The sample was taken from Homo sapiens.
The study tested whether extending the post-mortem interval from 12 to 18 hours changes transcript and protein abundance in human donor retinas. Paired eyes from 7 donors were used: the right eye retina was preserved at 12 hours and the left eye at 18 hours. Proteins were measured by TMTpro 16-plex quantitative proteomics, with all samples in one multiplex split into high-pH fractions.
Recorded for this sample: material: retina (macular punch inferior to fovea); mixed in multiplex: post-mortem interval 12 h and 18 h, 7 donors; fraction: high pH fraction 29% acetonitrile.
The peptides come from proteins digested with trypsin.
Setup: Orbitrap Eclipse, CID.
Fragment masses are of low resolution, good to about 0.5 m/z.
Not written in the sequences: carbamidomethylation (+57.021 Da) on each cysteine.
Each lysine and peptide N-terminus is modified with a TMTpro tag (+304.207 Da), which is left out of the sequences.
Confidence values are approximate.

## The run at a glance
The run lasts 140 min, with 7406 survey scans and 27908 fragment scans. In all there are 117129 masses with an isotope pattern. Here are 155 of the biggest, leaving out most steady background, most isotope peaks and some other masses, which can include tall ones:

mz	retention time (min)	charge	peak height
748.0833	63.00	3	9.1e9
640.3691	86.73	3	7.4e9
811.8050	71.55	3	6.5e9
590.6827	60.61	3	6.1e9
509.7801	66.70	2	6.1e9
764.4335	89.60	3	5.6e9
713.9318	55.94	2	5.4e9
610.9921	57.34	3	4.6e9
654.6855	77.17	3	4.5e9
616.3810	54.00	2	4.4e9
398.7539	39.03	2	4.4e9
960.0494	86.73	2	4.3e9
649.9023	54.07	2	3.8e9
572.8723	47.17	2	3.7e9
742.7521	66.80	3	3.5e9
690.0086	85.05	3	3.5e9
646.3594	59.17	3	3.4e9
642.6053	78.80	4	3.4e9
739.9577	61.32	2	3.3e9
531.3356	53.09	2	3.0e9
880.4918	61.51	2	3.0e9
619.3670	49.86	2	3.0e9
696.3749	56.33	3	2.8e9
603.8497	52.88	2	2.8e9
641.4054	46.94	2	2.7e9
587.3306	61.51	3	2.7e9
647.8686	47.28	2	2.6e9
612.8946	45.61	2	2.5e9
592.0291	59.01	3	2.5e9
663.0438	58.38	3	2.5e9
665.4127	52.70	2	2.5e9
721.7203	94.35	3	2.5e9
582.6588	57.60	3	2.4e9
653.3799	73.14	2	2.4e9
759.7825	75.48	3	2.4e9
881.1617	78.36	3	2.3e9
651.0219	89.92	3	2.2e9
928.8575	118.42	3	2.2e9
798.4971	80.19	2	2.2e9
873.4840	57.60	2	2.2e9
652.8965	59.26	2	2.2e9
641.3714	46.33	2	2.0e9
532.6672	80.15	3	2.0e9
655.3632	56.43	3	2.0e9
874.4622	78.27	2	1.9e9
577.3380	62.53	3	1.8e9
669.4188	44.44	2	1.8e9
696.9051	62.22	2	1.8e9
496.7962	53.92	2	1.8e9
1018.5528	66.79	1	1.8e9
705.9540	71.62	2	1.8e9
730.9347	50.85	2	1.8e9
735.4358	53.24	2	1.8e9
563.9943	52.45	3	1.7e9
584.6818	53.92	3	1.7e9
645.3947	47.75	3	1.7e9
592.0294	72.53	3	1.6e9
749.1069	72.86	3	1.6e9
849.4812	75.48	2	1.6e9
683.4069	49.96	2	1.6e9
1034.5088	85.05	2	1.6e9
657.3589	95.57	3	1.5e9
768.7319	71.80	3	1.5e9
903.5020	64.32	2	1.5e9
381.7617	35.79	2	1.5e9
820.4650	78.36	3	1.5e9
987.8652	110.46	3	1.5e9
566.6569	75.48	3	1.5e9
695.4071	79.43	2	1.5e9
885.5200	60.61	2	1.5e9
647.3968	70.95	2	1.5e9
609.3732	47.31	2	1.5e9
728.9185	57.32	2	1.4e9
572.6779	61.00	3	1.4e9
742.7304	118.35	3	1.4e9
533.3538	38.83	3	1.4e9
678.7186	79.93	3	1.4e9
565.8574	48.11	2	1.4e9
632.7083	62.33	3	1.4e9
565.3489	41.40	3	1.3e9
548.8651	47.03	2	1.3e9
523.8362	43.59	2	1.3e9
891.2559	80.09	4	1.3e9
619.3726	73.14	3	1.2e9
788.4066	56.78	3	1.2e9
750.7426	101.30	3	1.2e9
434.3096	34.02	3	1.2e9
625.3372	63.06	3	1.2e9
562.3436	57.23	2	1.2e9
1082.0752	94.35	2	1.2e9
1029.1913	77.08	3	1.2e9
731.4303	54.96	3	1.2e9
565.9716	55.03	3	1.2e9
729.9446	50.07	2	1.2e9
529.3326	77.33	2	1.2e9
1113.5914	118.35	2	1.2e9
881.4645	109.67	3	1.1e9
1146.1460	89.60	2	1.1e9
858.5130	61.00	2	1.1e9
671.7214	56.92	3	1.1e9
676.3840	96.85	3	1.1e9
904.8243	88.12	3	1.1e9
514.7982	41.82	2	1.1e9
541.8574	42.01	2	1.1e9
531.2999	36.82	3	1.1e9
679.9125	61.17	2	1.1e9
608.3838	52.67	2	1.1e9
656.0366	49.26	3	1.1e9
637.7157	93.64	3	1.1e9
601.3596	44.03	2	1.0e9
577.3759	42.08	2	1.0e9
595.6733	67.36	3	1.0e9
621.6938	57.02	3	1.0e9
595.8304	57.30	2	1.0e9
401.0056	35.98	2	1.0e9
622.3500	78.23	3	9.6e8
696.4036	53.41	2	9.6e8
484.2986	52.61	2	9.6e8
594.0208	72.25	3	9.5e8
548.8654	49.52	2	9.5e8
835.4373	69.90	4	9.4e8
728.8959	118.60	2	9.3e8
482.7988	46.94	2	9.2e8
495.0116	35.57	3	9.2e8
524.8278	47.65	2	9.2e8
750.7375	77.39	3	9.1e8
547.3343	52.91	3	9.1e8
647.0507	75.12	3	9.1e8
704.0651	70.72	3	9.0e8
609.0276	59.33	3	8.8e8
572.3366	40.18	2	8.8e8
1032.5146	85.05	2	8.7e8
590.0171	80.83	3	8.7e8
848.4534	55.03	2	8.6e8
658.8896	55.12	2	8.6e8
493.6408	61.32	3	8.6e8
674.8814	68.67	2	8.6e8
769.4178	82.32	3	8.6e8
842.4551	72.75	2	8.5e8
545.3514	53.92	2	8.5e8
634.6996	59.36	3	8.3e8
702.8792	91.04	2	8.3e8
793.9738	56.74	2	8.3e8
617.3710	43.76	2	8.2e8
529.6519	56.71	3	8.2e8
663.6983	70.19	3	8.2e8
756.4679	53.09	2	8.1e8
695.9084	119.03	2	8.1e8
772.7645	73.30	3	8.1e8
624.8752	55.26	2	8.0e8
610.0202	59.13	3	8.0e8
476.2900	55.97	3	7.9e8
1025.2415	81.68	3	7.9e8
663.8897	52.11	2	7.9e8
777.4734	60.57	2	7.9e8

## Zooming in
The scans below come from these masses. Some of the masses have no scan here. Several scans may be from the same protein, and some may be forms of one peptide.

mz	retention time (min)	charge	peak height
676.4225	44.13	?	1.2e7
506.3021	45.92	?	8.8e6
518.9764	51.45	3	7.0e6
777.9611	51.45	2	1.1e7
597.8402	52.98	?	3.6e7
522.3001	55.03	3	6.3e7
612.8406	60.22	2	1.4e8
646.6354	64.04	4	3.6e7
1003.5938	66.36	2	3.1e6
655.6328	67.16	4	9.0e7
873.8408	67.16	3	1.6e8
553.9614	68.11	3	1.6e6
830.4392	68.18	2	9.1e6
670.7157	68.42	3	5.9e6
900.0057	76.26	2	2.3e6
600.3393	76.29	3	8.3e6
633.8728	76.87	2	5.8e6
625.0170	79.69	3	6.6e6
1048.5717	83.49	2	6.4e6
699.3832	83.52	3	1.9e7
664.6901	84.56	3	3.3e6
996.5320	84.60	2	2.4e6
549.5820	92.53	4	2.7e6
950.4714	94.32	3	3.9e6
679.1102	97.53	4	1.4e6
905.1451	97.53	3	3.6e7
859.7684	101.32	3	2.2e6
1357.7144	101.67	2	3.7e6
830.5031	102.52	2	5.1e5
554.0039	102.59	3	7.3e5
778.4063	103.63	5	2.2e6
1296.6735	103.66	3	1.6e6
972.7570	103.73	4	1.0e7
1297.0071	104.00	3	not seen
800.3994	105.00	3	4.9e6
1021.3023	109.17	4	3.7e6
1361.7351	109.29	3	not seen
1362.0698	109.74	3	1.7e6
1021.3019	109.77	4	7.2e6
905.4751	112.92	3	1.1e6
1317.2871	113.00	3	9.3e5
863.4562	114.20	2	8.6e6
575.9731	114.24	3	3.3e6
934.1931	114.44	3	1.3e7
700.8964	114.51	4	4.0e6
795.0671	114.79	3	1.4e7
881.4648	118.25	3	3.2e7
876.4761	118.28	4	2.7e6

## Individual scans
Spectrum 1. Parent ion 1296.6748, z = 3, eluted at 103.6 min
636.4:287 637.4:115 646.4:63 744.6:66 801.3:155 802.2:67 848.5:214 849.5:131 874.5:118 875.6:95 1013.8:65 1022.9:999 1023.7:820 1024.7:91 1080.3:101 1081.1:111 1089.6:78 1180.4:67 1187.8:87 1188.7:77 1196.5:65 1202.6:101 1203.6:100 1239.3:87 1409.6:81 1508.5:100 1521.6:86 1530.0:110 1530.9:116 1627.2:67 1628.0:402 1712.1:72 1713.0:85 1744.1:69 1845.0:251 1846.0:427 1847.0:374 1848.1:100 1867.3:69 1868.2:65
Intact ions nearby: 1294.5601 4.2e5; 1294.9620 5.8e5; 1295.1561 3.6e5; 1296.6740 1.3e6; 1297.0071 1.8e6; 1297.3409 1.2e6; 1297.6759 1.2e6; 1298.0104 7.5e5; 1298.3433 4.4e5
Top candidate: VLELDTLVDNLSIDPSSGDIWVGCHPN(deam)GQK, strong
Assignments: 636.4 is y3; 637.4 is y3 isotope; 646.4 is b3; 744.6 is y10++; 848.5 is y5; 849.5 is y5 isotope; 874.5 is b5; 1022.9 is y16++; 1080.3 is y17++; 1180.4 is y19++; 1187.8 is b8; 1188.7 is b8 isotope; 1202.6 is y8; 1530.0 is b11; 1530.9 is b11 isotope; 1627.2 is b27++; 1712.1 is b13-H2O; 1713.0 is b13-NH3; 1845.0 is b14

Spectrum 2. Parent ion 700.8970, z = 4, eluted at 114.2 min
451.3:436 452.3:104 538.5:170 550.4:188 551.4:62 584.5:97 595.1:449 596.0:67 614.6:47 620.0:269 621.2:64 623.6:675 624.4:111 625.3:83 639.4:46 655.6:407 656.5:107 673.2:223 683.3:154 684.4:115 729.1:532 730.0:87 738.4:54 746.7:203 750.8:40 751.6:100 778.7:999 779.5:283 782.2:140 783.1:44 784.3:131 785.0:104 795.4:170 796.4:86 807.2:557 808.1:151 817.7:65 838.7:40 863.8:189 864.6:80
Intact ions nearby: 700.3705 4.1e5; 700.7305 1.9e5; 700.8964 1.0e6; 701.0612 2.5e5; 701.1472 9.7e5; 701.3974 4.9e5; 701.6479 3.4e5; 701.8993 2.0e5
Top candidate: TSIIADDFAAFVGLPVEEAVK, very strong
Assignments: 451.3 is y1; 452.3 is y1 isotope; 538.5 is y7++; 550.4 is y2; 551.4 is y2 isotope; 595.1 is y8++; 623.6 is y9++; 655.6 is b10++; 673.2 is y10++; 729.1 is b11++; 746.7 is y11++; 778.7 is b12++; 782.2 is y12++; 807.2 is b13++; 817.7 is y13++; 863.8 is b14++

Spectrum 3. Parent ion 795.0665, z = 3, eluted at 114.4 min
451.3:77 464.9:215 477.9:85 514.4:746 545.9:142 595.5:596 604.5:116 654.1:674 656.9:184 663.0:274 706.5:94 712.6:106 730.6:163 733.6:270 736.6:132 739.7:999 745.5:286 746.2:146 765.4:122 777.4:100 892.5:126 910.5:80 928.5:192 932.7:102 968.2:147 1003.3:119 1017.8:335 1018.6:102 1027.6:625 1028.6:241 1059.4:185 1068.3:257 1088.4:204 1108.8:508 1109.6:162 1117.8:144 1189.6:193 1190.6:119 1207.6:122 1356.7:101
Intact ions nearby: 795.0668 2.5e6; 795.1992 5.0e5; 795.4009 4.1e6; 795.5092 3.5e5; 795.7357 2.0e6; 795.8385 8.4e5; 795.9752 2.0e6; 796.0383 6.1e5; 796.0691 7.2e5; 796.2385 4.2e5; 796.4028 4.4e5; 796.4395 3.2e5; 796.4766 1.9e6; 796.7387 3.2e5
Top candidate: FPSEYVPTVFDNYAVTVM, weak
Assignments: 464.9 is b5++; 514.4 is b6++; 654.1 is b9-H2O++; 663.0 is b9++; 736.6 is b10++; 765.4 is b4; 910.5 is b5-H2O; 928.5 is b5; 932.7 is b13++; 968.2 is b14++; 1017.8 is b15++; 1027.6 is b6; 1028.6 is b6 isotope; 1059.4 is y9; 1068.3 is b16++; 1108.8 is b17-H2O++; 1117.8 is b17++; 1207.6 is b8-H2O; 1356.7 is y12

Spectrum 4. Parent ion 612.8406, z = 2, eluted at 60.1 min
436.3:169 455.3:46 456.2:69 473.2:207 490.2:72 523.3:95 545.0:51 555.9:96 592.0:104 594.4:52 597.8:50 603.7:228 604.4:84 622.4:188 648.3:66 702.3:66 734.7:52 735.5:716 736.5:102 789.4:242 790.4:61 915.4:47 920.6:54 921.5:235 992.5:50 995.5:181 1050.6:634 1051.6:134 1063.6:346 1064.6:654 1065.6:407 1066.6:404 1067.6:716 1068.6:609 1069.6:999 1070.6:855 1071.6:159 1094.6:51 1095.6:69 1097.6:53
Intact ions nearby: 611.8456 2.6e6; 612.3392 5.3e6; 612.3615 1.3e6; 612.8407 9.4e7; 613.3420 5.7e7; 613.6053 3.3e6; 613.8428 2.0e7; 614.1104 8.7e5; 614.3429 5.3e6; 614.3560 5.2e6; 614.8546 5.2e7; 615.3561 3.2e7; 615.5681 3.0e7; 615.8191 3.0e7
Top candidate: MSVIWER, very strong
Assignments: 436.3 is b1; 473.2 is y3-NH3; 490.2 is y3; 523.3 is b2; 594.4 is a3; 603.7 is precursor-H2O++; 622.4 is b3; 702.3 is y5; 735.5 is b4; 736.5 is b4 isotope; 789.4 is y6; 790.4 is y6 isotope; 921.5 is b5; 1050.6 is b6; 1051.6 is b6 isotope

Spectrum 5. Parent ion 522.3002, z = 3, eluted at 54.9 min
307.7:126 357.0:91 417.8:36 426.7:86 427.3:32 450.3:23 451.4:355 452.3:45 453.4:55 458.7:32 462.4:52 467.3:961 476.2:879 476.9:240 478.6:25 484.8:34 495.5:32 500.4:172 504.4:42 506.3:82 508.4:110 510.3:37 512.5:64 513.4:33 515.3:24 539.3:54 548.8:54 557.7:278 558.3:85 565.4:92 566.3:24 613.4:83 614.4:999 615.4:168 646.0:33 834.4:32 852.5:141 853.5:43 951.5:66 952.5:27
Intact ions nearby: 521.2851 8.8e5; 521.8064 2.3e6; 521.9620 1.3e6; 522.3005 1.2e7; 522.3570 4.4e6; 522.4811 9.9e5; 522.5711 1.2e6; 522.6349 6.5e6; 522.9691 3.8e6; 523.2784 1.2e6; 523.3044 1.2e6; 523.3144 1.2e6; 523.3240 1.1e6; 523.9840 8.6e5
Top candidate: SFPDTVYK, strong
Assignments: 307.7 is y2++; 417.8 is b5-H2O++; 426.7 is b5++; 451.4 is y1; 452.3 is y1 isotope; 467.3 is b6-H2O++; 476.2 is b6++; 539.3 is b2; 548.8 is b7-H2O++; 557.7 is b7++; 614.4 is y2; 615.4 is y2 isotope; 834.4 is b5-H2O; 852.5 is b5; 853.5 is b5 isotope; 951.5 is b6; 952.5 is b6 isotope

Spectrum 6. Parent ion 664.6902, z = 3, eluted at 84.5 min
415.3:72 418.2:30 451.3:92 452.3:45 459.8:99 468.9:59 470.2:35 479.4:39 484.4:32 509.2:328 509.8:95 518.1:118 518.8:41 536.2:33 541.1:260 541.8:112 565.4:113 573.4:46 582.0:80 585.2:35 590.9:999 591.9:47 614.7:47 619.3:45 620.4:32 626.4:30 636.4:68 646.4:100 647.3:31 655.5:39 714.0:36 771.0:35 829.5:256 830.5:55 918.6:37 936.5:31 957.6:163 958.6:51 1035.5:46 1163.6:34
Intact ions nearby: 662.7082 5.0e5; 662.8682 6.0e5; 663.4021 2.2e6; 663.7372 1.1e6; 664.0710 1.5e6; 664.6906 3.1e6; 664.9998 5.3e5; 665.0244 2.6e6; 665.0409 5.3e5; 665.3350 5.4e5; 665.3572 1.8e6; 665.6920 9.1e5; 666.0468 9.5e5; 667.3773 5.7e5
Top candidate: QWSETVQPIMEALR, strong
Assignments: 415.3 is y7++; 479.4 is y8++; 573.4 is b7-H2O++; 829.5 is y7; 830.5 is y7 isotope; 918.6 is b5-H2O; 936.5 is b5; 957.6 is y8; 958.6 is y8 isotope; 1035.5 is b6; 1163.6 is b7

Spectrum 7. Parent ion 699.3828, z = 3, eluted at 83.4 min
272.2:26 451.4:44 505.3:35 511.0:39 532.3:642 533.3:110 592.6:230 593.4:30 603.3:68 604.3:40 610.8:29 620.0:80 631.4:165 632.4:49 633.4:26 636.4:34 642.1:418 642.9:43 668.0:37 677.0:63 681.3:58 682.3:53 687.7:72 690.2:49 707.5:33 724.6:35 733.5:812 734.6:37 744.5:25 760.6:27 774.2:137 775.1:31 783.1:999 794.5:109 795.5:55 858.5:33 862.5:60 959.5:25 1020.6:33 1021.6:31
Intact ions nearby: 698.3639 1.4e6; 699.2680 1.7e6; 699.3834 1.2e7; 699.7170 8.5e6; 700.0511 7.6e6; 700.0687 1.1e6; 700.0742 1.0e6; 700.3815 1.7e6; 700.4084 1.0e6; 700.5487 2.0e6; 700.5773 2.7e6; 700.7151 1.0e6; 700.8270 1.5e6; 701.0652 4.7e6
Top candidate: VDLTEFQTNLVPYPR, very strong
Assignments: 272.2 is y2; 532.3 is y4; 533.3 is y4 isotope; 620.0 is b8++; 631.4 is y5; 668.0 is b9-H2O++; 677.0 is b9++; 733.5 is b4 or b10++; 744.5 is y6; 774.2 is b11-H2O++; 783.1 is b11++; 858.5 is y7; 862.5 is b5; 959.5 is y8

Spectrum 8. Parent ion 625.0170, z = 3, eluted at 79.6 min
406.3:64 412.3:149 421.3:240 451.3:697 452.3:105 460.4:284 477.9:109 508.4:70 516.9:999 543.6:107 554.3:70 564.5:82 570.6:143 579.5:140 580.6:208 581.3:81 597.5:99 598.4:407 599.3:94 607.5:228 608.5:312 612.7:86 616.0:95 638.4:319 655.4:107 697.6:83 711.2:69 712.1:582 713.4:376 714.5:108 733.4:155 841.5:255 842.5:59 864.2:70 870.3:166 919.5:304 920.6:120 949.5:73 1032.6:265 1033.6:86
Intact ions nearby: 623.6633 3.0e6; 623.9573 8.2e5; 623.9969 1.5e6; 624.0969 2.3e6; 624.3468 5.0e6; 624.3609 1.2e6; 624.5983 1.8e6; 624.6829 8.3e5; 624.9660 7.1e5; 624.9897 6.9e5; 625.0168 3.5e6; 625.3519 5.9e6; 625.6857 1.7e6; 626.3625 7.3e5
Top candidate: TPTEWIQDFK, very strong
Assignments: 406.3 is b1; 421.3 is y4++; 451.3 is y1; 452.3 is y1 isotope; 460.4 is b5++; 477.9 is y5++; 516.9 is b6++; 598.4 is y2; 599.3 is y2 isotope; 638.4 is b8++; 712.1 is b9++; 713.4 is y3; 714.5 is y3 isotope; 733.4 is b4; 841.5 is y4; 842.5 is y4 isotope; 919.5 is b5; 920.6 is b5 isotope; 1032.6 is b6; 1033.6 is b6 isotope

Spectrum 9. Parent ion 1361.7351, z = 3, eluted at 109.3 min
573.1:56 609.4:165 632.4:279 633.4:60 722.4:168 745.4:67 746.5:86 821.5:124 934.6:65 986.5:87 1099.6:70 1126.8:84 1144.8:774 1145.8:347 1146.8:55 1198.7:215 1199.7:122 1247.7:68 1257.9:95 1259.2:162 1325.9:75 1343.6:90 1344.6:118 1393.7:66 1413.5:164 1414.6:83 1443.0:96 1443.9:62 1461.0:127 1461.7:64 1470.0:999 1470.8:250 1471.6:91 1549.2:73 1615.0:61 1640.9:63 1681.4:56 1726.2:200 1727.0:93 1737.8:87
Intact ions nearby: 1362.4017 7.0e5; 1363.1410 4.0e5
Top candidate: DLVPTGVLVTN(deam)GDYDQEQFADNQIPLLVIGTK with an M+1 precursor, strong
Assignments: 573.1 is y8++; 609.4 is y3; 632.4 is b3; 633.4 is b3 isotope; 722.4 is y4; 821.5 is y5; 934.6 is y6; 986.5 is b7; 1099.6 is b8; 1126.8 is y8-H2O; 1144.8 is y8; 1145.8 is y8 isotope; 1198.7 is b9; 1199.7 is b9 isotope; 1257.9 is y9; 1325.9 is y21-H2O++; 1413.5 is b23++; 1443.0 is y23++; 1461.0 is b24-H2O++; 1470.0 is b24++; 1549.2 is y25++; 1615.0 is y12; 1726.2 is y29++; 1737.8 is b29++

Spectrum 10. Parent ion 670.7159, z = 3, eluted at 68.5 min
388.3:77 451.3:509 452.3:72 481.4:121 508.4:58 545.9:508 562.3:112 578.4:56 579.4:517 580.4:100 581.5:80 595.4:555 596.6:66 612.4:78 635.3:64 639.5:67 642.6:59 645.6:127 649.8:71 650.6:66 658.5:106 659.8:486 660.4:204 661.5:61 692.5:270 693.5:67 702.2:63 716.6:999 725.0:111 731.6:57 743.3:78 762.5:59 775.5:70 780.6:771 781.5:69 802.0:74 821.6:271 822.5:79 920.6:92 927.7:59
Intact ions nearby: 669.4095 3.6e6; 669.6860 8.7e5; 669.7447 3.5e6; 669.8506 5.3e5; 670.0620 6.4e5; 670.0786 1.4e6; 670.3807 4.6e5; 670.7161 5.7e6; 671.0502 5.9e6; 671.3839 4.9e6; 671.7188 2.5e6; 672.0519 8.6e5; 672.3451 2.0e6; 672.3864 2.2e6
Top candidate: GIHYWEVELQK, very strong
Assignments: 388.3 is b4++; 451.3 is y1; 452.3 is y1 isotope; 481.4 is b5++; 545.9 is b6++; 562.3 is y2-NH3; 579.4 is y2; 580.4 is y2 isotope; 595.4 is b7++; 612.4 is b3; 659.8 is b8++; 692.5 is y3; 693.5 is y3 isotope; 716.6 is b9++; 775.5 is b4; 780.6 is b10++; 821.6 is y4; 822.5 is y4 isotope; 920.6 is y5

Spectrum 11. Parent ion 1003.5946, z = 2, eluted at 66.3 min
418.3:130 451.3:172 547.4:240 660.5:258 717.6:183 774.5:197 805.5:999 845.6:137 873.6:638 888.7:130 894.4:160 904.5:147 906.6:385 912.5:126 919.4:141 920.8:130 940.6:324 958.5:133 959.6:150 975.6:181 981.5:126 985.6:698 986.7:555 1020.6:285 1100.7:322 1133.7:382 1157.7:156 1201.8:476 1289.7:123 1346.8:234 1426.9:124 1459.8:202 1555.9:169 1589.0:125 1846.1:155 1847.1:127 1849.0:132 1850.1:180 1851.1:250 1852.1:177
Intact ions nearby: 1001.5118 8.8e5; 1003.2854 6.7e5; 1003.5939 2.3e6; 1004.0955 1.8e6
Top candidate: LELGGVINTPQEK, very strong
Assignments: 418.3 is b1; 451.3 is y1; 547.4 is b2; 660.5 is b3; 717.6 is b4; 774.5 is b5; 805.5 is y4; 845.6 is a6; 873.6 is b6; 906.6 is y5; 1020.6 is y6; 1100.7 is b8; 1133.7 is y7; 1201.8 is b9; 1289.7 is y9; 1346.8 is y10; 1426.9 is b11; 1459.8 is y11; 1555.9 is b12; 1589.0 is y12

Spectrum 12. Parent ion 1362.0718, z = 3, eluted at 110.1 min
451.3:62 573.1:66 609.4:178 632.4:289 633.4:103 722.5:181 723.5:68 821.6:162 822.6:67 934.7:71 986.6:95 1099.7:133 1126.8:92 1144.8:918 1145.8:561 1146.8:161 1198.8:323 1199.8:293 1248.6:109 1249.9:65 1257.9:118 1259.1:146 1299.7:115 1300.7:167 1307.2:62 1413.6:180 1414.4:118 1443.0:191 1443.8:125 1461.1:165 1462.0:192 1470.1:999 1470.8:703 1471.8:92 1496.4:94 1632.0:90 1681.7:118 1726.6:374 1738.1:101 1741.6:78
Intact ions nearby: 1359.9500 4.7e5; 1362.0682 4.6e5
Top candidate: DLVPTGVLVTN(deam)GDYDQEQFADNQIPLLVIGTK with an M+2 precursor, strong
Assignments: 451.3 is y1; 573.1 is y8++; 609.4 is y3; 632.4 is b3; 633.4 is b3 isotope; 722.5 is y4; 723.5 is y4 isotope; 821.6 is y5; 822.6 is y5 isotope; 934.7 is y6; 986.6 is b7; 1099.7 is b8; 1126.8 is y8-H2O; 1144.8 is y8; 1145.8 is y8 isotope; 1198.8 is b9; 1199.8 is b9 isotope; 1248.6 is y19++; 1257.9 is y9; 1299.7 is b10; 1413.6 is b23++; 1443.0 is y23++; 1470.1 is b24++

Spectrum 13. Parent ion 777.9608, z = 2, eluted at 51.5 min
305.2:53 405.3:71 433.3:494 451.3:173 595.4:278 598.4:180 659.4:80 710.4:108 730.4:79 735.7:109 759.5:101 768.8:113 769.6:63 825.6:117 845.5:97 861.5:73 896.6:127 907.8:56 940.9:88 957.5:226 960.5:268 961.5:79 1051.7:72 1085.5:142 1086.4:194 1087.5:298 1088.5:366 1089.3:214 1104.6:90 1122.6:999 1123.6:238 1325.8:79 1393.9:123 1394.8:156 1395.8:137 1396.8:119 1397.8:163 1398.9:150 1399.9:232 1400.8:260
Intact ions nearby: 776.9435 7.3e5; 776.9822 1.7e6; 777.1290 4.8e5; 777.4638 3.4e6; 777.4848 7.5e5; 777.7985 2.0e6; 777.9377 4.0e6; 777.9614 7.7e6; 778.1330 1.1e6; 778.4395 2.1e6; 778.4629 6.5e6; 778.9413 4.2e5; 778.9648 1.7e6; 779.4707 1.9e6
Top candidate: QPEAGGIFK, very strong
Assignments: 405.3 is a1; 433.3 is b1; 451.3 is y1; 598.4 is y2; 659.4 is b3; 730.4 is b4; 768.8 is precursor-H2O++; 825.6 is y5; 896.6 is y6; 957.5 is b7; 1087.5 is b8-NH3; 1104.6 is b8; 1122.6 is y8; 1123.6 is y8 isotope

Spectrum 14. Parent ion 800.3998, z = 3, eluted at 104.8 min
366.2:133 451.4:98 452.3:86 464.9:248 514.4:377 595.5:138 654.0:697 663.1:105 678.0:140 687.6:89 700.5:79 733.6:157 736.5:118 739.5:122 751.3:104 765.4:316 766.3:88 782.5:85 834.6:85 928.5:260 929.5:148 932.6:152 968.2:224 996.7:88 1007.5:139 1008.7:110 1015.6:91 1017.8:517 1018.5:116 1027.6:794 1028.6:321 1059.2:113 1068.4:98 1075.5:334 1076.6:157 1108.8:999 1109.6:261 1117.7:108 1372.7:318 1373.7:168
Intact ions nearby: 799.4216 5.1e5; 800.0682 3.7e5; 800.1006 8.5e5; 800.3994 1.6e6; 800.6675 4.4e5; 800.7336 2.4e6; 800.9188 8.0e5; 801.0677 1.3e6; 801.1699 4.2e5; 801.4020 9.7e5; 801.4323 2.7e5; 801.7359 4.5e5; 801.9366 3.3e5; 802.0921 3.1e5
Top candidate: FPSEYVPTVFDNYAVTVM(ox), strong
Assignments: 366.2 is y3; 464.9 is b5++; 514.4 is b6++; 654.0 is b9-H2O++; 663.1 is b9++; 736.5 is b10++; 765.4 is b4; 766.3 is b4 isotope; 928.5 is y8 or b5; 932.6 is b13++; 968.2 is b14++; 1017.8 is b15++; 1027.6 is b6; 1028.6 is b6 isotope; 1059.2 is b16-H2O++; 1068.4 is b16++; 1075.5 is y9; 1076.6 is y9 isotope; 1108.8 is b17-H2O++; 1117.7 is b17++; 1372.7 is y12; 1373.7 is y12 isotope

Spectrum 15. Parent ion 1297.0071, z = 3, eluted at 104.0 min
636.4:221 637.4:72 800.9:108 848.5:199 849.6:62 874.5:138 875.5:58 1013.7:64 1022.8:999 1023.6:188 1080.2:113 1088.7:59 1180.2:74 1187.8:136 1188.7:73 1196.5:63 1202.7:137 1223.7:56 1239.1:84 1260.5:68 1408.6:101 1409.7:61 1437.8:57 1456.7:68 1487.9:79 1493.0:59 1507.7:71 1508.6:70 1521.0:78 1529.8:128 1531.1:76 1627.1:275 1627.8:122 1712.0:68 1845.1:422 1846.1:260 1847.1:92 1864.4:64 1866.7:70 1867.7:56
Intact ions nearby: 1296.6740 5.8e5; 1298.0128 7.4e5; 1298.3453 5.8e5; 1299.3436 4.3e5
Top candidate: VLELDTLVDNLSIDPSSGDIWVGCHPN(deam)GQK with an M+1 precursor, moderate
Assignments: 636.4 is y3; 637.4 is y3 isotope; 800.9 is y11++; 848.5 is y5; 849.6 is y5 isotope; 874.5 is b5; 875.5 is b5 isotope; 1013.7 is y16-H2O++; 1022.8 is y16++; 1080.2 is y17++; 1088.7 is b7; 1180.2 is y19++; 1187.8 is b8; 1188.7 is b8 isotope; 1202.7 is y8; 1487.9 is y10; 1507.7 is y25++; 1521.0 is b25++; 1529.8 is b11; 1627.1 is b27++; 1712.0 is b13-H2O; 1845.1 is b14; 1846.1 is b14 isotope

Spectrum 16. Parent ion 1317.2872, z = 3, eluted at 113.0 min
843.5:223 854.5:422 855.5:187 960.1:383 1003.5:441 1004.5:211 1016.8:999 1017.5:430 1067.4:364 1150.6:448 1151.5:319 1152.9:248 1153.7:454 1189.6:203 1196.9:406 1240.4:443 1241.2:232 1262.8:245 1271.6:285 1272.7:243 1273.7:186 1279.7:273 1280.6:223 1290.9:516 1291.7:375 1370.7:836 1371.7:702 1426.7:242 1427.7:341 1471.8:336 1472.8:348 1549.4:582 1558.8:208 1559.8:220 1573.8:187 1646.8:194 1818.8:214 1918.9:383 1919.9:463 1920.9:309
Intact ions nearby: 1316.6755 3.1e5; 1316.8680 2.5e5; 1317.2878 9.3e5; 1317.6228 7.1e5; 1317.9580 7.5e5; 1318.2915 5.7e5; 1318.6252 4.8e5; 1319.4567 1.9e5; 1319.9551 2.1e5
Top candidate: YWTVGSDSAVTSSGDTPVDFFFEFCDYNK, very strong
Assignments: 843.5 is y4; 854.5 is b4; 855.5 is b4 isotope; 960.1 is b16++; 1003.5 is y5; 1004.5 is y5 isotope; 1016.8 is y13++; 1067.4 is y14++; 1150.6 is y6; 1151.5 is y6 isotope; 1152.9 is y16++; 1196.9 is y17++; 1240.4 is y18++; 1262.8 is b21++; 1271.6 is b9; 1272.7 is b9 isotope; 1279.7 is y7; 1280.6 is y7 isotope; 1290.9 is y19++; 1370.7 is b10; 1371.7 is b10 isotope; 1426.7 is y8; 1471.8 is b11; 1472.8 is b11 isotope; 1558.8 is b12; 1559.8 is b12 isotope; 1573.8 is y9; 1818.8 is y11-NH3; 1918.9 is b16; 1919.9 is b16 isotope

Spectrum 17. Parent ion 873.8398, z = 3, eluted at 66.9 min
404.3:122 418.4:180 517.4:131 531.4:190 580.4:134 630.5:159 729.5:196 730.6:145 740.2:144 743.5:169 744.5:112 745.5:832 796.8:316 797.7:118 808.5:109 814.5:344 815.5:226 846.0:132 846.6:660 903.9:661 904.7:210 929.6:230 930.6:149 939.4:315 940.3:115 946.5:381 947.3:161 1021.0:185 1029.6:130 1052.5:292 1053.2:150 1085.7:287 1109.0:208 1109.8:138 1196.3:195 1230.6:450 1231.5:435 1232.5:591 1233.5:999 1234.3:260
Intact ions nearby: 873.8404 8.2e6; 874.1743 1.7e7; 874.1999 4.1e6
Top candidate: VLPDKETSLVDAYEK, very strong
Assignments: 404.3 is b1; 517.4 is b2; 580.4 is y2; 729.5 is b4; 740.2 is b8++; 743.5 is y3; 796.8 is b9++; 814.5 is y4; 815.5 is y4 isotope; 846.0 is b10++; 903.9 is b11++; 929.6 is y5; 930.6 is y5 isotope; 939.4 is b12++; 946.5 is y11++; 1021.0 is b13++; 1052.5 is y13++; 1109.0 is y14++

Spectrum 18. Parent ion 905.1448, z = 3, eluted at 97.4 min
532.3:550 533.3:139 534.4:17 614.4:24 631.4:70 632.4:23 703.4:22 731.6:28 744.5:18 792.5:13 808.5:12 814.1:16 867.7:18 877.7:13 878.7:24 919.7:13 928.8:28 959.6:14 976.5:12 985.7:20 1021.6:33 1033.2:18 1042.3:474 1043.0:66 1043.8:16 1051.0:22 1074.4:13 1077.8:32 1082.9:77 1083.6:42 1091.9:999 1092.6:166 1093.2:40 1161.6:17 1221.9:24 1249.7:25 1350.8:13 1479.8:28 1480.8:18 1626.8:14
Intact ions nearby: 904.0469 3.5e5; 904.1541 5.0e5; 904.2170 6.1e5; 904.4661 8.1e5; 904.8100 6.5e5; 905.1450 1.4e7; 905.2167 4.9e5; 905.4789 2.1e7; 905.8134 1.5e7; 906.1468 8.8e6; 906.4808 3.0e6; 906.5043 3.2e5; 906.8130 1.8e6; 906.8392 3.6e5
Relative to scan 7, the neutral mass is about 617.29 Da heavier. Shared peaks include scan 7's y4, y5 and y6. Shifted by that mass, divided by the ion's charge: that scan's b5 to 1479.8 (b11 here), b8++ to 928.8 (b14++ here), b11++ to 1091.9 (b17++ here).
Top candidate: FDGALNVDLTEFQTNLVPYPR, very strong
Assignments: 532.3 is y4; 533.3 is y4 isotope; 614.4 is y5-NH3; 631.4 is y5; 632.4 is y5 isotope; 731.6 is b11-H2O++; 744.5 is y6; 808.5 is b5; 928.8 is b14++; 1021.6 is b7; 1042.3 is b16++; 1091.9 is b17++; 1221.9 is b19++; 1249.7 is b9; 1350.8 is b10; 1479.8 is b11; 1480.8 is b11 isotope

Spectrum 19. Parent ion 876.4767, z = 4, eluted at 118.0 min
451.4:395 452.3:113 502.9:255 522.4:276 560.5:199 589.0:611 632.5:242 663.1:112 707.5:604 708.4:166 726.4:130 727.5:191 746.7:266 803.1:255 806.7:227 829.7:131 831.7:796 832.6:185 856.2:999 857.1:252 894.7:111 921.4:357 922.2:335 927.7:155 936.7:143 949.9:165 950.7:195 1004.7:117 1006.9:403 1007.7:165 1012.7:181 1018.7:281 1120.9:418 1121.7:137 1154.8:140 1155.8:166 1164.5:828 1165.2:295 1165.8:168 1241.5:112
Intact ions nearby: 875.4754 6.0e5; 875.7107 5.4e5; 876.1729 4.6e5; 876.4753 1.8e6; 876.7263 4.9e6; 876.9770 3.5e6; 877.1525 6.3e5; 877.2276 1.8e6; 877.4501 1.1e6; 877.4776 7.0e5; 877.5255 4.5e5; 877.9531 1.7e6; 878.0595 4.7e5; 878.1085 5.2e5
Top candidate: LAEEFFLSTEGTVLGLDLSGDPTVGQAK, very strong
Assignments: 451.4 is y1; 452.3 is y1 isotope; 502.9 is y7++; 522.4 is y2; 560.5 is y8++; 589.0 is y9++; 632.5 is y10++ or y3-H2O; 707.5 is y4; 708.4 is y4 isotope; 746.7 is y12++; 803.1 is y13++; 806.7 is y5; 831.7 is y14++; 894.7 is b5; 921.4 is b14++; 949.9 is b15++; 1004.7 is y7; 1006.9 is b16++; 1120.9 is b18++; 1154.8 is b7; 1164.5 is b19++; 1241.5 is b8 or b21-H2O++

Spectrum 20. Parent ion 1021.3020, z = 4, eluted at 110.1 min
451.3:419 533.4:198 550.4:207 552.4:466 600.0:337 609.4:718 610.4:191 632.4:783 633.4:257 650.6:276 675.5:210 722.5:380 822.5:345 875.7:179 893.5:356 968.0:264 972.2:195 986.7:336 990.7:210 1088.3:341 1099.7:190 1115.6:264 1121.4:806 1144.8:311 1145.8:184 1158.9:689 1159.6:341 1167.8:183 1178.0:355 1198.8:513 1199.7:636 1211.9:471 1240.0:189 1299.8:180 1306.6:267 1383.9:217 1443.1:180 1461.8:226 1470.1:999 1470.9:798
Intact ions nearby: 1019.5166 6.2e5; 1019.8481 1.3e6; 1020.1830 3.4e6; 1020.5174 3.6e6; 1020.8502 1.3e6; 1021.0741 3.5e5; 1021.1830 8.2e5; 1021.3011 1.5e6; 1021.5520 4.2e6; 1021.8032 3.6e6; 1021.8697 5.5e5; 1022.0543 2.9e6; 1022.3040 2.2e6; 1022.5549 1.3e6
Top candidate: DLVPTGVLVTN(deam)GDYDQEQFADNQIPLLVIGTK, weak; or DLVPTGVLVTNGDYDQEQFADN(deam)QIPLLVIGTK, very weak
The site of the modification is ambiguous.
Assignments (top candidate): 451.3 is y1; 533.4 is b2; 550.4 is b8++; 552.4 is y2; 609.4 is y3; 610.4 is y3 isotope; 632.4 is b3; 633.4 is b3 isotope; 650.6 is b10++; 722.5 is y4; 875.7 is b14++; 986.7 is b7; 1099.7 is b8; 1144.8 is y8; 1145.8 is y8 isotope; 1198.8 is b9; 1299.8 is b10; 1306.6 is y20++; 1443.1 is y23++; 1470.1 is b24++

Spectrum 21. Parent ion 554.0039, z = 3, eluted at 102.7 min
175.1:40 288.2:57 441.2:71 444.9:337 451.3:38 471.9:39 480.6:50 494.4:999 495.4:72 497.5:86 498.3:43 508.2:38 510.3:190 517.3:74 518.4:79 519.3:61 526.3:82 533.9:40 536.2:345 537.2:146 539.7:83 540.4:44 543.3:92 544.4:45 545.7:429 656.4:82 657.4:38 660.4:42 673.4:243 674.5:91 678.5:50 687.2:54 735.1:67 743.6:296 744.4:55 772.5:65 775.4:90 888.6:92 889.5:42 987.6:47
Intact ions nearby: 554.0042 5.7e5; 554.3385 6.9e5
Top candidate: EIIDLVLDR(cit)IR, strong
Assignments: 175.1 is y1; 288.2 is y2; 444.9 is b5++; 494.4 is b6++; 543.3 is y4-NH3; 544.4 is y4-NH3 isotope; 656.4 is y5-NH3; 657.4 is y5-NH3 isotope; 660.4 is b3; 673.4 is y5; 674.5 is y5 isotope; 687.2 is b9++; 743.6 is b10++; 772.5 is y6; 775.4 is b4; 888.6 is b5; 889.5 is b5 isotope; 987.6 is b6

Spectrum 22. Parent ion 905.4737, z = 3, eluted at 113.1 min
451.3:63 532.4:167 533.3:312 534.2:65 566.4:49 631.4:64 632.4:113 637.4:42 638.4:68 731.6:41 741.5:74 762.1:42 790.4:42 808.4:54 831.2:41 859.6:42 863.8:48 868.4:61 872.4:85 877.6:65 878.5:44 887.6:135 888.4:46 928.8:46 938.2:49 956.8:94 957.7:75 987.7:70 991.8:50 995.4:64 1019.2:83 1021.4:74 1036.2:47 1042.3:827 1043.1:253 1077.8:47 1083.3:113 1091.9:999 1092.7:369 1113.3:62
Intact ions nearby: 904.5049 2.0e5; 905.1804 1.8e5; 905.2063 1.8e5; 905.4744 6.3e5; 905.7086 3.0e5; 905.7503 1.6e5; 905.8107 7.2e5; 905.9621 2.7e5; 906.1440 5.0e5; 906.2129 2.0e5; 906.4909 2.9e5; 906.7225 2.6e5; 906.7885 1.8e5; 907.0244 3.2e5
Top candidate: FDGALNVDLTEFQTN(deam)LVPYPR, very weak; or FDGALN(deam)VDLTEFQTNLVPYPR, very weak; or FDGALNVDLTEFQ(deam)TNLVPYPR, very weak
The site of the modification is ambiguous.
Assignments (top candidate): 532.4 is y4; 631.4 is y5; 808.4 is b5; 859.6 is y7; 1042.3 is b16++; 1083.3 is b17-H2O++; 1091.9 is b17++

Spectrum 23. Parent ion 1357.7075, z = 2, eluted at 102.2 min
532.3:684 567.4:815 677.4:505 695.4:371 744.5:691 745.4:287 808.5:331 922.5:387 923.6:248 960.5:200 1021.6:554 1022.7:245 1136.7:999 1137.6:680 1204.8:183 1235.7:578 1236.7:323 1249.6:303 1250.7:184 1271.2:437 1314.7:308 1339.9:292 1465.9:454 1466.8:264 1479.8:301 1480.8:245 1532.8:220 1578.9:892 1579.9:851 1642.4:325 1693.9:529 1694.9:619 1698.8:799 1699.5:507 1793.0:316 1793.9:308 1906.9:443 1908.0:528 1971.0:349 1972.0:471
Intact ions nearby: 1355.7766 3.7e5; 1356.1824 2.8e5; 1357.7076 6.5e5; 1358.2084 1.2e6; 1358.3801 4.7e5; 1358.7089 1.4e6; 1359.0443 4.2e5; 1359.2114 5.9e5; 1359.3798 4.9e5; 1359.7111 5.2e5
Compared with scan 18, this peptide measures about 0.99 Da heavier. Shared peaks include scan 18's b5, b7, b9, b11, y4 and y6.
Top candidate: FDGALNVDLTEFQTN(deam)LVPYPR, very strong
Assignments: 532.3 is y4; 567.4 is b2; 677.4 is b4-H2O; 695.4 is b4; 744.5 is y6; 745.4 is y6 isotope; 808.5 is b5; 922.5 is b6; 923.6 is b6 isotope; 960.5 is y8; 1021.6 is b7; 1022.7 is b7 isotope; 1136.7 is b8; 1137.6 is b8 isotope; 1235.7 is y10; 1236.7 is y10 isotope; 1249.6 is b9; 1250.7 is b9 isotope; 1465.9 is y12; 1466.8 is y12 isotope; 1479.8 is b11; 1480.8 is b11 isotope; 1578.9 is y13; 1579.9 is y13 isotope; 1693.9 is y14; 1694.9 is y14 isotope; 1793.0 is y15; 1793.9 is y15 isotope; 1906.9 is y16; 1908.0 is y16 isotope; 1971.0 is b15; 1972.0 is b15 isotope

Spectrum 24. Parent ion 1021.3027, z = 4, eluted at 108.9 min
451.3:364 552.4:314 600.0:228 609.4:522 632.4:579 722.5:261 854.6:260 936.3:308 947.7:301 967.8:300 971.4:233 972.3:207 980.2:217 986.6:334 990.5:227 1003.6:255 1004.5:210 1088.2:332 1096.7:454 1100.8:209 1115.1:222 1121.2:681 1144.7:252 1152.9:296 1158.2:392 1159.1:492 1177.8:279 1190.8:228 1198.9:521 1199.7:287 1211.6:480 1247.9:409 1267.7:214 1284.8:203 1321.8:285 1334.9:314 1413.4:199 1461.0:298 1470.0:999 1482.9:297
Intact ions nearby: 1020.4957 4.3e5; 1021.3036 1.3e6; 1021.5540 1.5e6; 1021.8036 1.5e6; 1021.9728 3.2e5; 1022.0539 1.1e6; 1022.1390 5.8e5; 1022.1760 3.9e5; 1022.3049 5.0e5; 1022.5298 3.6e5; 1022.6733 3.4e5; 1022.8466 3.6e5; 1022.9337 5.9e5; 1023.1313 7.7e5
Top candidate: DLVPTGVLVTN(deam)GDYDQEQFADNQIPLLVIGTK, moderate; or DLVPTGVLVTNGDYDQEQFADN(deam)QIPLLVIGTK, very weak
Assignments (top candidate): 451.3 is y1; 552.4 is y2; 600.0 is b9++; 609.4 is y3; 632.4 is b3; 722.5 is y4; 986.6 is b7; 1100.8 is y17-H2O++; 1144.7 is y8; 1198.9 is b9 or b19++; 1334.9 is y21++; 1413.4 is b23++; 1461.0 is b24-H2O++; 1470.0 is b24++; 1482.9 is y11-NH3

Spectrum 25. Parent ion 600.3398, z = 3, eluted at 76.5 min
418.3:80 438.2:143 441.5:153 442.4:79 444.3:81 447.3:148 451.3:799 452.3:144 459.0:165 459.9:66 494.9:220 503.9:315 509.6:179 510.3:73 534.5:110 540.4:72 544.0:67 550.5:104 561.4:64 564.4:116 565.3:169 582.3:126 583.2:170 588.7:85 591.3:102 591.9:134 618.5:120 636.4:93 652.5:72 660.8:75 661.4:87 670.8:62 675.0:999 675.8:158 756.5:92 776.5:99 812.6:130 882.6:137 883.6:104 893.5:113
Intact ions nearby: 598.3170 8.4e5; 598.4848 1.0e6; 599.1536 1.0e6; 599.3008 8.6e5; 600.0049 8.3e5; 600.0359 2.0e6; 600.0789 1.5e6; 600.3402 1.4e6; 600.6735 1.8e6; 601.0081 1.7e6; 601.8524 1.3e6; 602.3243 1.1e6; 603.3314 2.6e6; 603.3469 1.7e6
Top candidate: CWEIIDNIK, very strong
Assignments: 447.3 is b4++; 451.3 is y1; 452.3 is y1 isotope; 503.9 is b5++; 510.3 is y6++; 561.4 is b6++; 564.4 is y2; 618.5 is b7++; 661.4 is y3-NH3; 675.0 is b8++; 893.5 is b4

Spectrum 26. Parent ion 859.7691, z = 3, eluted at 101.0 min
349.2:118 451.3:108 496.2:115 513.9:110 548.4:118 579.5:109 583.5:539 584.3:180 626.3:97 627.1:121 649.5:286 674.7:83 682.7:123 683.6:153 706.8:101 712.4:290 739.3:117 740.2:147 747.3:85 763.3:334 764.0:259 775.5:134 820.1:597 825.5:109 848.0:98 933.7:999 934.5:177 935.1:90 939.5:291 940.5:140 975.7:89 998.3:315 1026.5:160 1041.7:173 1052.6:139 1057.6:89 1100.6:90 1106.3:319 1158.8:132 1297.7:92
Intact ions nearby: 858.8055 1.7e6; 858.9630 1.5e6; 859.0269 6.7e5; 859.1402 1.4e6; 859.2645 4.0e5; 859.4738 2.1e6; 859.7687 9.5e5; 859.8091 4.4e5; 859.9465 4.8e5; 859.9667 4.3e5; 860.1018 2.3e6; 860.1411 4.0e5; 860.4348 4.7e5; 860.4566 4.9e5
Top candidate: SSMGMDISAIDLINIESFSSR, strong
Assignments: 349.2 is y3; 451.3 is a2; 496.2 is y4; 583.5 is y10++ or y5; 649.5 is b10++; 706.8 is b11++; 712.4 is y6; 763.3 is b12++; 820.1 is b13++; 825.5 is y7; 933.7 is b15++; 939.5 is y8; 940.5 is y8 isotope; 975.7 is y18-H2O++; 998.3 is b16++; 1026.5 is b7; 1041.7 is b17++; 1052.6 is y9; 1106.3 is b18-H2O++; 1158.8 is b19++; 1297.7 is b10

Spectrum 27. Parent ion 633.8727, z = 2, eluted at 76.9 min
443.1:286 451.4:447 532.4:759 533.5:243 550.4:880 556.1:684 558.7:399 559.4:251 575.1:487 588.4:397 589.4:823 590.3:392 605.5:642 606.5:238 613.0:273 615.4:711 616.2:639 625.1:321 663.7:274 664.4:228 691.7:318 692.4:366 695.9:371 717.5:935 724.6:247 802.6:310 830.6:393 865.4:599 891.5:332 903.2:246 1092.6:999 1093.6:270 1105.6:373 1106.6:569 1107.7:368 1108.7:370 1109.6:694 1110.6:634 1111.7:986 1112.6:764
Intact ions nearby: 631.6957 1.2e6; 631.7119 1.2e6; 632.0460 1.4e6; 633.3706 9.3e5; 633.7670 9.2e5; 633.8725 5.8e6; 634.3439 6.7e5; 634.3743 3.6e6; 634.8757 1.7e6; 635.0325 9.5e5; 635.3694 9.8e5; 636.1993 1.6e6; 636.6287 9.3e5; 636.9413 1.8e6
Top candidate: AVLELFDR, strong
Assignments: 550.4 is y4; 588.4 is b3; 625.1 is precursor-H2O++; 717.5 is b4; 830.6 is b5; 891.5 is y7; 1092.6 is b7; 1093.6 is b7 isotope

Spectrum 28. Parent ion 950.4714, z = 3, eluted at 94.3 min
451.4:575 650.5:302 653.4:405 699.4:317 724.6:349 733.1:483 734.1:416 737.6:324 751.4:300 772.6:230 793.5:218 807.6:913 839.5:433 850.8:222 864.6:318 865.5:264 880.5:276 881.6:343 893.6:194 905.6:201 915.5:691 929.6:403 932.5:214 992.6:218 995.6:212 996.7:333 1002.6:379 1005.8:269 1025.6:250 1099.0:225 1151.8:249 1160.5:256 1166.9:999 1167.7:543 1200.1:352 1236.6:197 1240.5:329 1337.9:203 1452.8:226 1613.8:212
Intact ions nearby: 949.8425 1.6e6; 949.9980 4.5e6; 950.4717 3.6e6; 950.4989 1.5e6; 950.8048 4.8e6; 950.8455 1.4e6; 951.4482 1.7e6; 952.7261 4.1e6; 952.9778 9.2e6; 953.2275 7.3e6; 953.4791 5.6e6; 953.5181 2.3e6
Top candidate: IGVFCDFDGGQLSFYDAN(deam)SK, strong
Assignments: 451.4 is y1; 653.4 is y3; 724.6 is y4; 807.6 is b12++; 839.5 is y5; 850.8 is b13++; 881.6 is b5; 915.5 is b14-H2O++; 996.7 is b6; 1002.6 is y6; 1005.8 is b15++; 1099.0 is b17++; 1200.1 is b19++; 1236.6 is y8; 1613.8 is b12

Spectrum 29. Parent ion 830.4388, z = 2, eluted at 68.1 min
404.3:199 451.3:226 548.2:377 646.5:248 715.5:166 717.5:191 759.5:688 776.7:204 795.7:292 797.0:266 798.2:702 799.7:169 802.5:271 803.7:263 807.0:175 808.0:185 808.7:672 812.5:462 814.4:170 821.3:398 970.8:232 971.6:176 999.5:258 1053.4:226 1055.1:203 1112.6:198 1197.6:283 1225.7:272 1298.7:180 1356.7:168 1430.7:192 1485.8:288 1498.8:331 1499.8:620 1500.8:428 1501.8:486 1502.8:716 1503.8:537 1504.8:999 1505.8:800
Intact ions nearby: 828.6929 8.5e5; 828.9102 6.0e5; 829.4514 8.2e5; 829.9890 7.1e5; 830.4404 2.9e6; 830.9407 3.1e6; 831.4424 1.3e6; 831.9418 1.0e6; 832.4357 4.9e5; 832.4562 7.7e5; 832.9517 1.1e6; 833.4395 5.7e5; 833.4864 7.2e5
Top candidate: GTGSGFTSLLMER, very strong
Assignments: 548.2 is y4; 646.5 is b5-H2O; 821.3 is precursor-H2O++; 999.5 is b8; 1053.4 is y9; 1112.6 is b9; 1197.6 is y11; 1225.7 is b10; 1298.7 is y12; 1356.7 is b11; 1485.8 is b12

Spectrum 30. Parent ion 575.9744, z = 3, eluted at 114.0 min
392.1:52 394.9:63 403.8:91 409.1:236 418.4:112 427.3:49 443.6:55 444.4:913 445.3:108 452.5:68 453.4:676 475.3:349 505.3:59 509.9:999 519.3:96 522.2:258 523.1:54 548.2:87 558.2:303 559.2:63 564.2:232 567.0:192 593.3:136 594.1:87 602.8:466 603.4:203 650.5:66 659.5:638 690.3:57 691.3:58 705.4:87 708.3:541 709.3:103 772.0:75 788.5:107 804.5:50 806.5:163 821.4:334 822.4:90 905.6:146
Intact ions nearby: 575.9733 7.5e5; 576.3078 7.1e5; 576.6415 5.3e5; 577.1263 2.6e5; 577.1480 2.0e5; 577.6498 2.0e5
Top candidate: TLWTVLDAIDQM(ox), very strong
Assignments: 392.1 is y3-NH3; 403.8 is b4++; 409.1 is y3; 505.3 is y4-NH3; 509.9 is b6++; 519.3 is b2; 522.2 is y4; 523.1 is y4 isotope; 558.2 is b7-H2O++; 593.3 is y5; 602.8 is b8++; 650.5 is b9-H2O++; 659.5 is b9++; 690.3 is y6-H2O; 691.3 is y6-NH3; 705.4 is b3; 708.3 is y6; 709.3 is y6 isotope; 772.0 is b11-H2O++; 788.5 is b4-H2O; 806.5 is b4; 821.4 is y7; 822.4 is y7 isotope; 905.6 is b5

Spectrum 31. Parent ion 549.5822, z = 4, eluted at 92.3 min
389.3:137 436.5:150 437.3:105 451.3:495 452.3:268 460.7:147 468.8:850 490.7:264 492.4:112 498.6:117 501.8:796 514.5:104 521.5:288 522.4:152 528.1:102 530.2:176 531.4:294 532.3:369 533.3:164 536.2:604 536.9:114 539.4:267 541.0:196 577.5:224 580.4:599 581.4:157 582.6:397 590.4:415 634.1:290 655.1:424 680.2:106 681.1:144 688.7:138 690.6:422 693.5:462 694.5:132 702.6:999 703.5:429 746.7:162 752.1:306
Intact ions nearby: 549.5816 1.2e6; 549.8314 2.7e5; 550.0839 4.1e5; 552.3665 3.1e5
Top candidate: VADILAHEIHVLEK, very strong
Assignments: 451.3 is y1; 468.8 is b10+++; 501.8 is b11+++; 536.2 is y11+++; 577.5 is b8++ or y7-H2O++; 580.4 is y2; 581.4 is y2 isotope; 582.6 is b13+++; 590.4 is b3; 634.1 is b9++; 655.1 is y8++; 690.6 is y9++; 693.5 is y3; 694.5 is y3 isotope; 702.6 is b10++; 752.1 is b11++

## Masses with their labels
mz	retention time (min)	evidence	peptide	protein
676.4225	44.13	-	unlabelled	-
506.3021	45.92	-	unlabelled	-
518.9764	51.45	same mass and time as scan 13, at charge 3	QPEAGGIFK	RGN
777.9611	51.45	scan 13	QPEAGGIFK	RGN
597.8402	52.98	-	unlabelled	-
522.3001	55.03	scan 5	SFPDTVYK	DPYSL5
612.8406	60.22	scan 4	MSVIWER	DPYSL5
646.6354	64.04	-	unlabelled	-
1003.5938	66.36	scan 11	LELGGVINTPQEK	BBS7
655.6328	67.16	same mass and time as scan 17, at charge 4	VLPDKETSLVDAYEK	DPYSL5
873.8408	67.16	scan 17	VLPDKETSLVDAYEK	DPYSL5
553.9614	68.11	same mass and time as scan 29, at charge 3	GTGSGFTSLLMER	TUBA1A (or a close relative)
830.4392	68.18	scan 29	GTGSGFTSLLMER	TUBA1A (or a close relative)
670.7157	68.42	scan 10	GIHYWEVELQK	TRIM25
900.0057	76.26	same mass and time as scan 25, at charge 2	CWEIIDNIK	FSD1L
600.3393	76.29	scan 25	CWEIIDNIK	FSD1L
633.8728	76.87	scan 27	AVLELFDR	DCAF1
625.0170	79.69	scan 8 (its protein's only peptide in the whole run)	TPTEWIQDFK	THEM4 (rests on one peptide)
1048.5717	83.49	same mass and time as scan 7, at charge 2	VDLTEFQTNLVPYPR	TUBA1A (or a close relative)
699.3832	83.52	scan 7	VDLTEFQTNLVPYPR	TUBA1A (or a close relative)
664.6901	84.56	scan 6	QWSETVQPIMEALR	COPS8
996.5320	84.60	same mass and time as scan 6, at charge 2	QWSETVQPIMEALR	COPS8
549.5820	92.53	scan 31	VADILAHEIHVLEK	PON2
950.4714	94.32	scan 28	IGVFCDFDGGQLSFYDAN(deam)SK	FSD1L
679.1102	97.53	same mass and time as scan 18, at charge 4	FDGALNVDLTEFQTNLVPYPR	TUBA1A (or a close relative)
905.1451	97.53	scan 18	FDGALNVDLTEFQTNLVPYPR	TUBA1A (or a close relative)
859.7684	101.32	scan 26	SSMGMDISAIDLINIESFSSR	NOP56
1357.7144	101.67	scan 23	FDGALNVDLTEFQTN(deam)LVPYPR	TUBA1A (or a close relative)
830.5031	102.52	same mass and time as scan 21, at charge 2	EIIDLVLDR(cit)IR	TUBA1A (or a close relative)
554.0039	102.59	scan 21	EIIDLVLDR(cit)IR	TUBA1A (or a close relative)
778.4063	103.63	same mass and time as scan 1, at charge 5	VLELDTLVDNLSIDPSSGDIWVGCHPN(deam)GQK	PON2
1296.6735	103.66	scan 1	VLELDTLVDNLSIDPSSGDIWVGCHPN(deam)GQK	PON2
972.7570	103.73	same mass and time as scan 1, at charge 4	VLELDTLVDNLSIDPSSGDIWVGCHPN(deam)GQK	PON2
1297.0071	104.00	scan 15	VLELDTLVDNLSIDPSSGDIWVGCHPN(deam)GQK with an M+1 precursor (uncertain)	PON2, if the peptide is right
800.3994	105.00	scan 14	FPSEYVPTVFDNYAVTVM(ox)	CDC42
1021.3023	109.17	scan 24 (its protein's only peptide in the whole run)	DLVPTGVLVTN(deam)GDYDQEQFADNQIPLLVIGTK (uncertain)	RABL3 (rests on one peptide)
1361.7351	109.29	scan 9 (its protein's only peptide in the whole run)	DLVPTGVLVTN(deam)GDYDQEQFADNQIPLLVIGTK with an M+1 precursor	RABL3 (rests on one peptide)
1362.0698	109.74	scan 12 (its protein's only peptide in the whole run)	DLVPTGVLVTN(deam)GDYDQEQFADNQIPLLVIGTK with an M+2 precursor	RABL3 (rests on one peptide)
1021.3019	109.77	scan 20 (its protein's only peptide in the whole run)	DLVPTGVLVTN(deam)GDYDQEQFADNQIPLLVIGTK (only a guess)	RABL3, if the peptide is right (rests on one peptide)
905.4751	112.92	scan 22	FDGALNVDLTEFQTN(deam)LVPYPR (only a guess)	TUBA1A (or a close relative), if the peptide is right
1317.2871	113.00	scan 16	YWTVGSDSAVTSSGDTPVDFFFEFCDYNK	FSCN1
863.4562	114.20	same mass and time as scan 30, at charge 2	TLWTVLDAIDQM(ox)	PGAM1 (or a close relative)
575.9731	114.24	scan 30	TLWTVLDAIDQM(ox)	PGAM1 (or a close relative)
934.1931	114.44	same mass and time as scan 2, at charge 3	TSIIADDFAAFVGLPVEEAVK	COPS8
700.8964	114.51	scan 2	TSIIADDFAAFVGLPVEEAVK	COPS8
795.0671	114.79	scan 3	FPSEYVPTVFDNYAVTVM (uncertain)	CDC42, if the peptide is right
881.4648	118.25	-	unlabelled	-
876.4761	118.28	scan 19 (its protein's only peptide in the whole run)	LAEEFFLSTEGTVLGLDLSGDPTVGQAK	MAPDA (rests on one peptide)

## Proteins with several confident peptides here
- Scans 1 and 31: 2 peptides of Serum paraoxonase/arylesterase 2 (PON2, Q15165). These scans cover residues 236-249 and 260-289 of its 354 residues. Scan 15 may belong here too.
- Scans 2 and 6: 2 peptides of COP9 signalosome complex subunit 8 (COPS8, Q99627). These scans cover residues 97-110 and 126-146 of its 209 residues.
- Scans 4, 5 and 17: 3 peptides of Dihydropyrimidinase-related protein 5 (DPYSL5, Q9BPU6). These scans cover residues 101-115, 355-361 and 466-473 of its 564 residues.
- Scans 7, 18, 21, 23 and 29: 4 peptides of Tubulin alpha-1A chain (TUBA1A, Q71U36). These scans cover residues 113-123, 144-156 and 244-264 of its 451 residues. Each could also come from a close relative. Scan 22 may belong here too.
- Scans 25 and 28: 2 peptides of FSD1-like protein (FSD1L, Q9BXM9). These scans cover residues 250-258 and 451-470 of its 530 residues.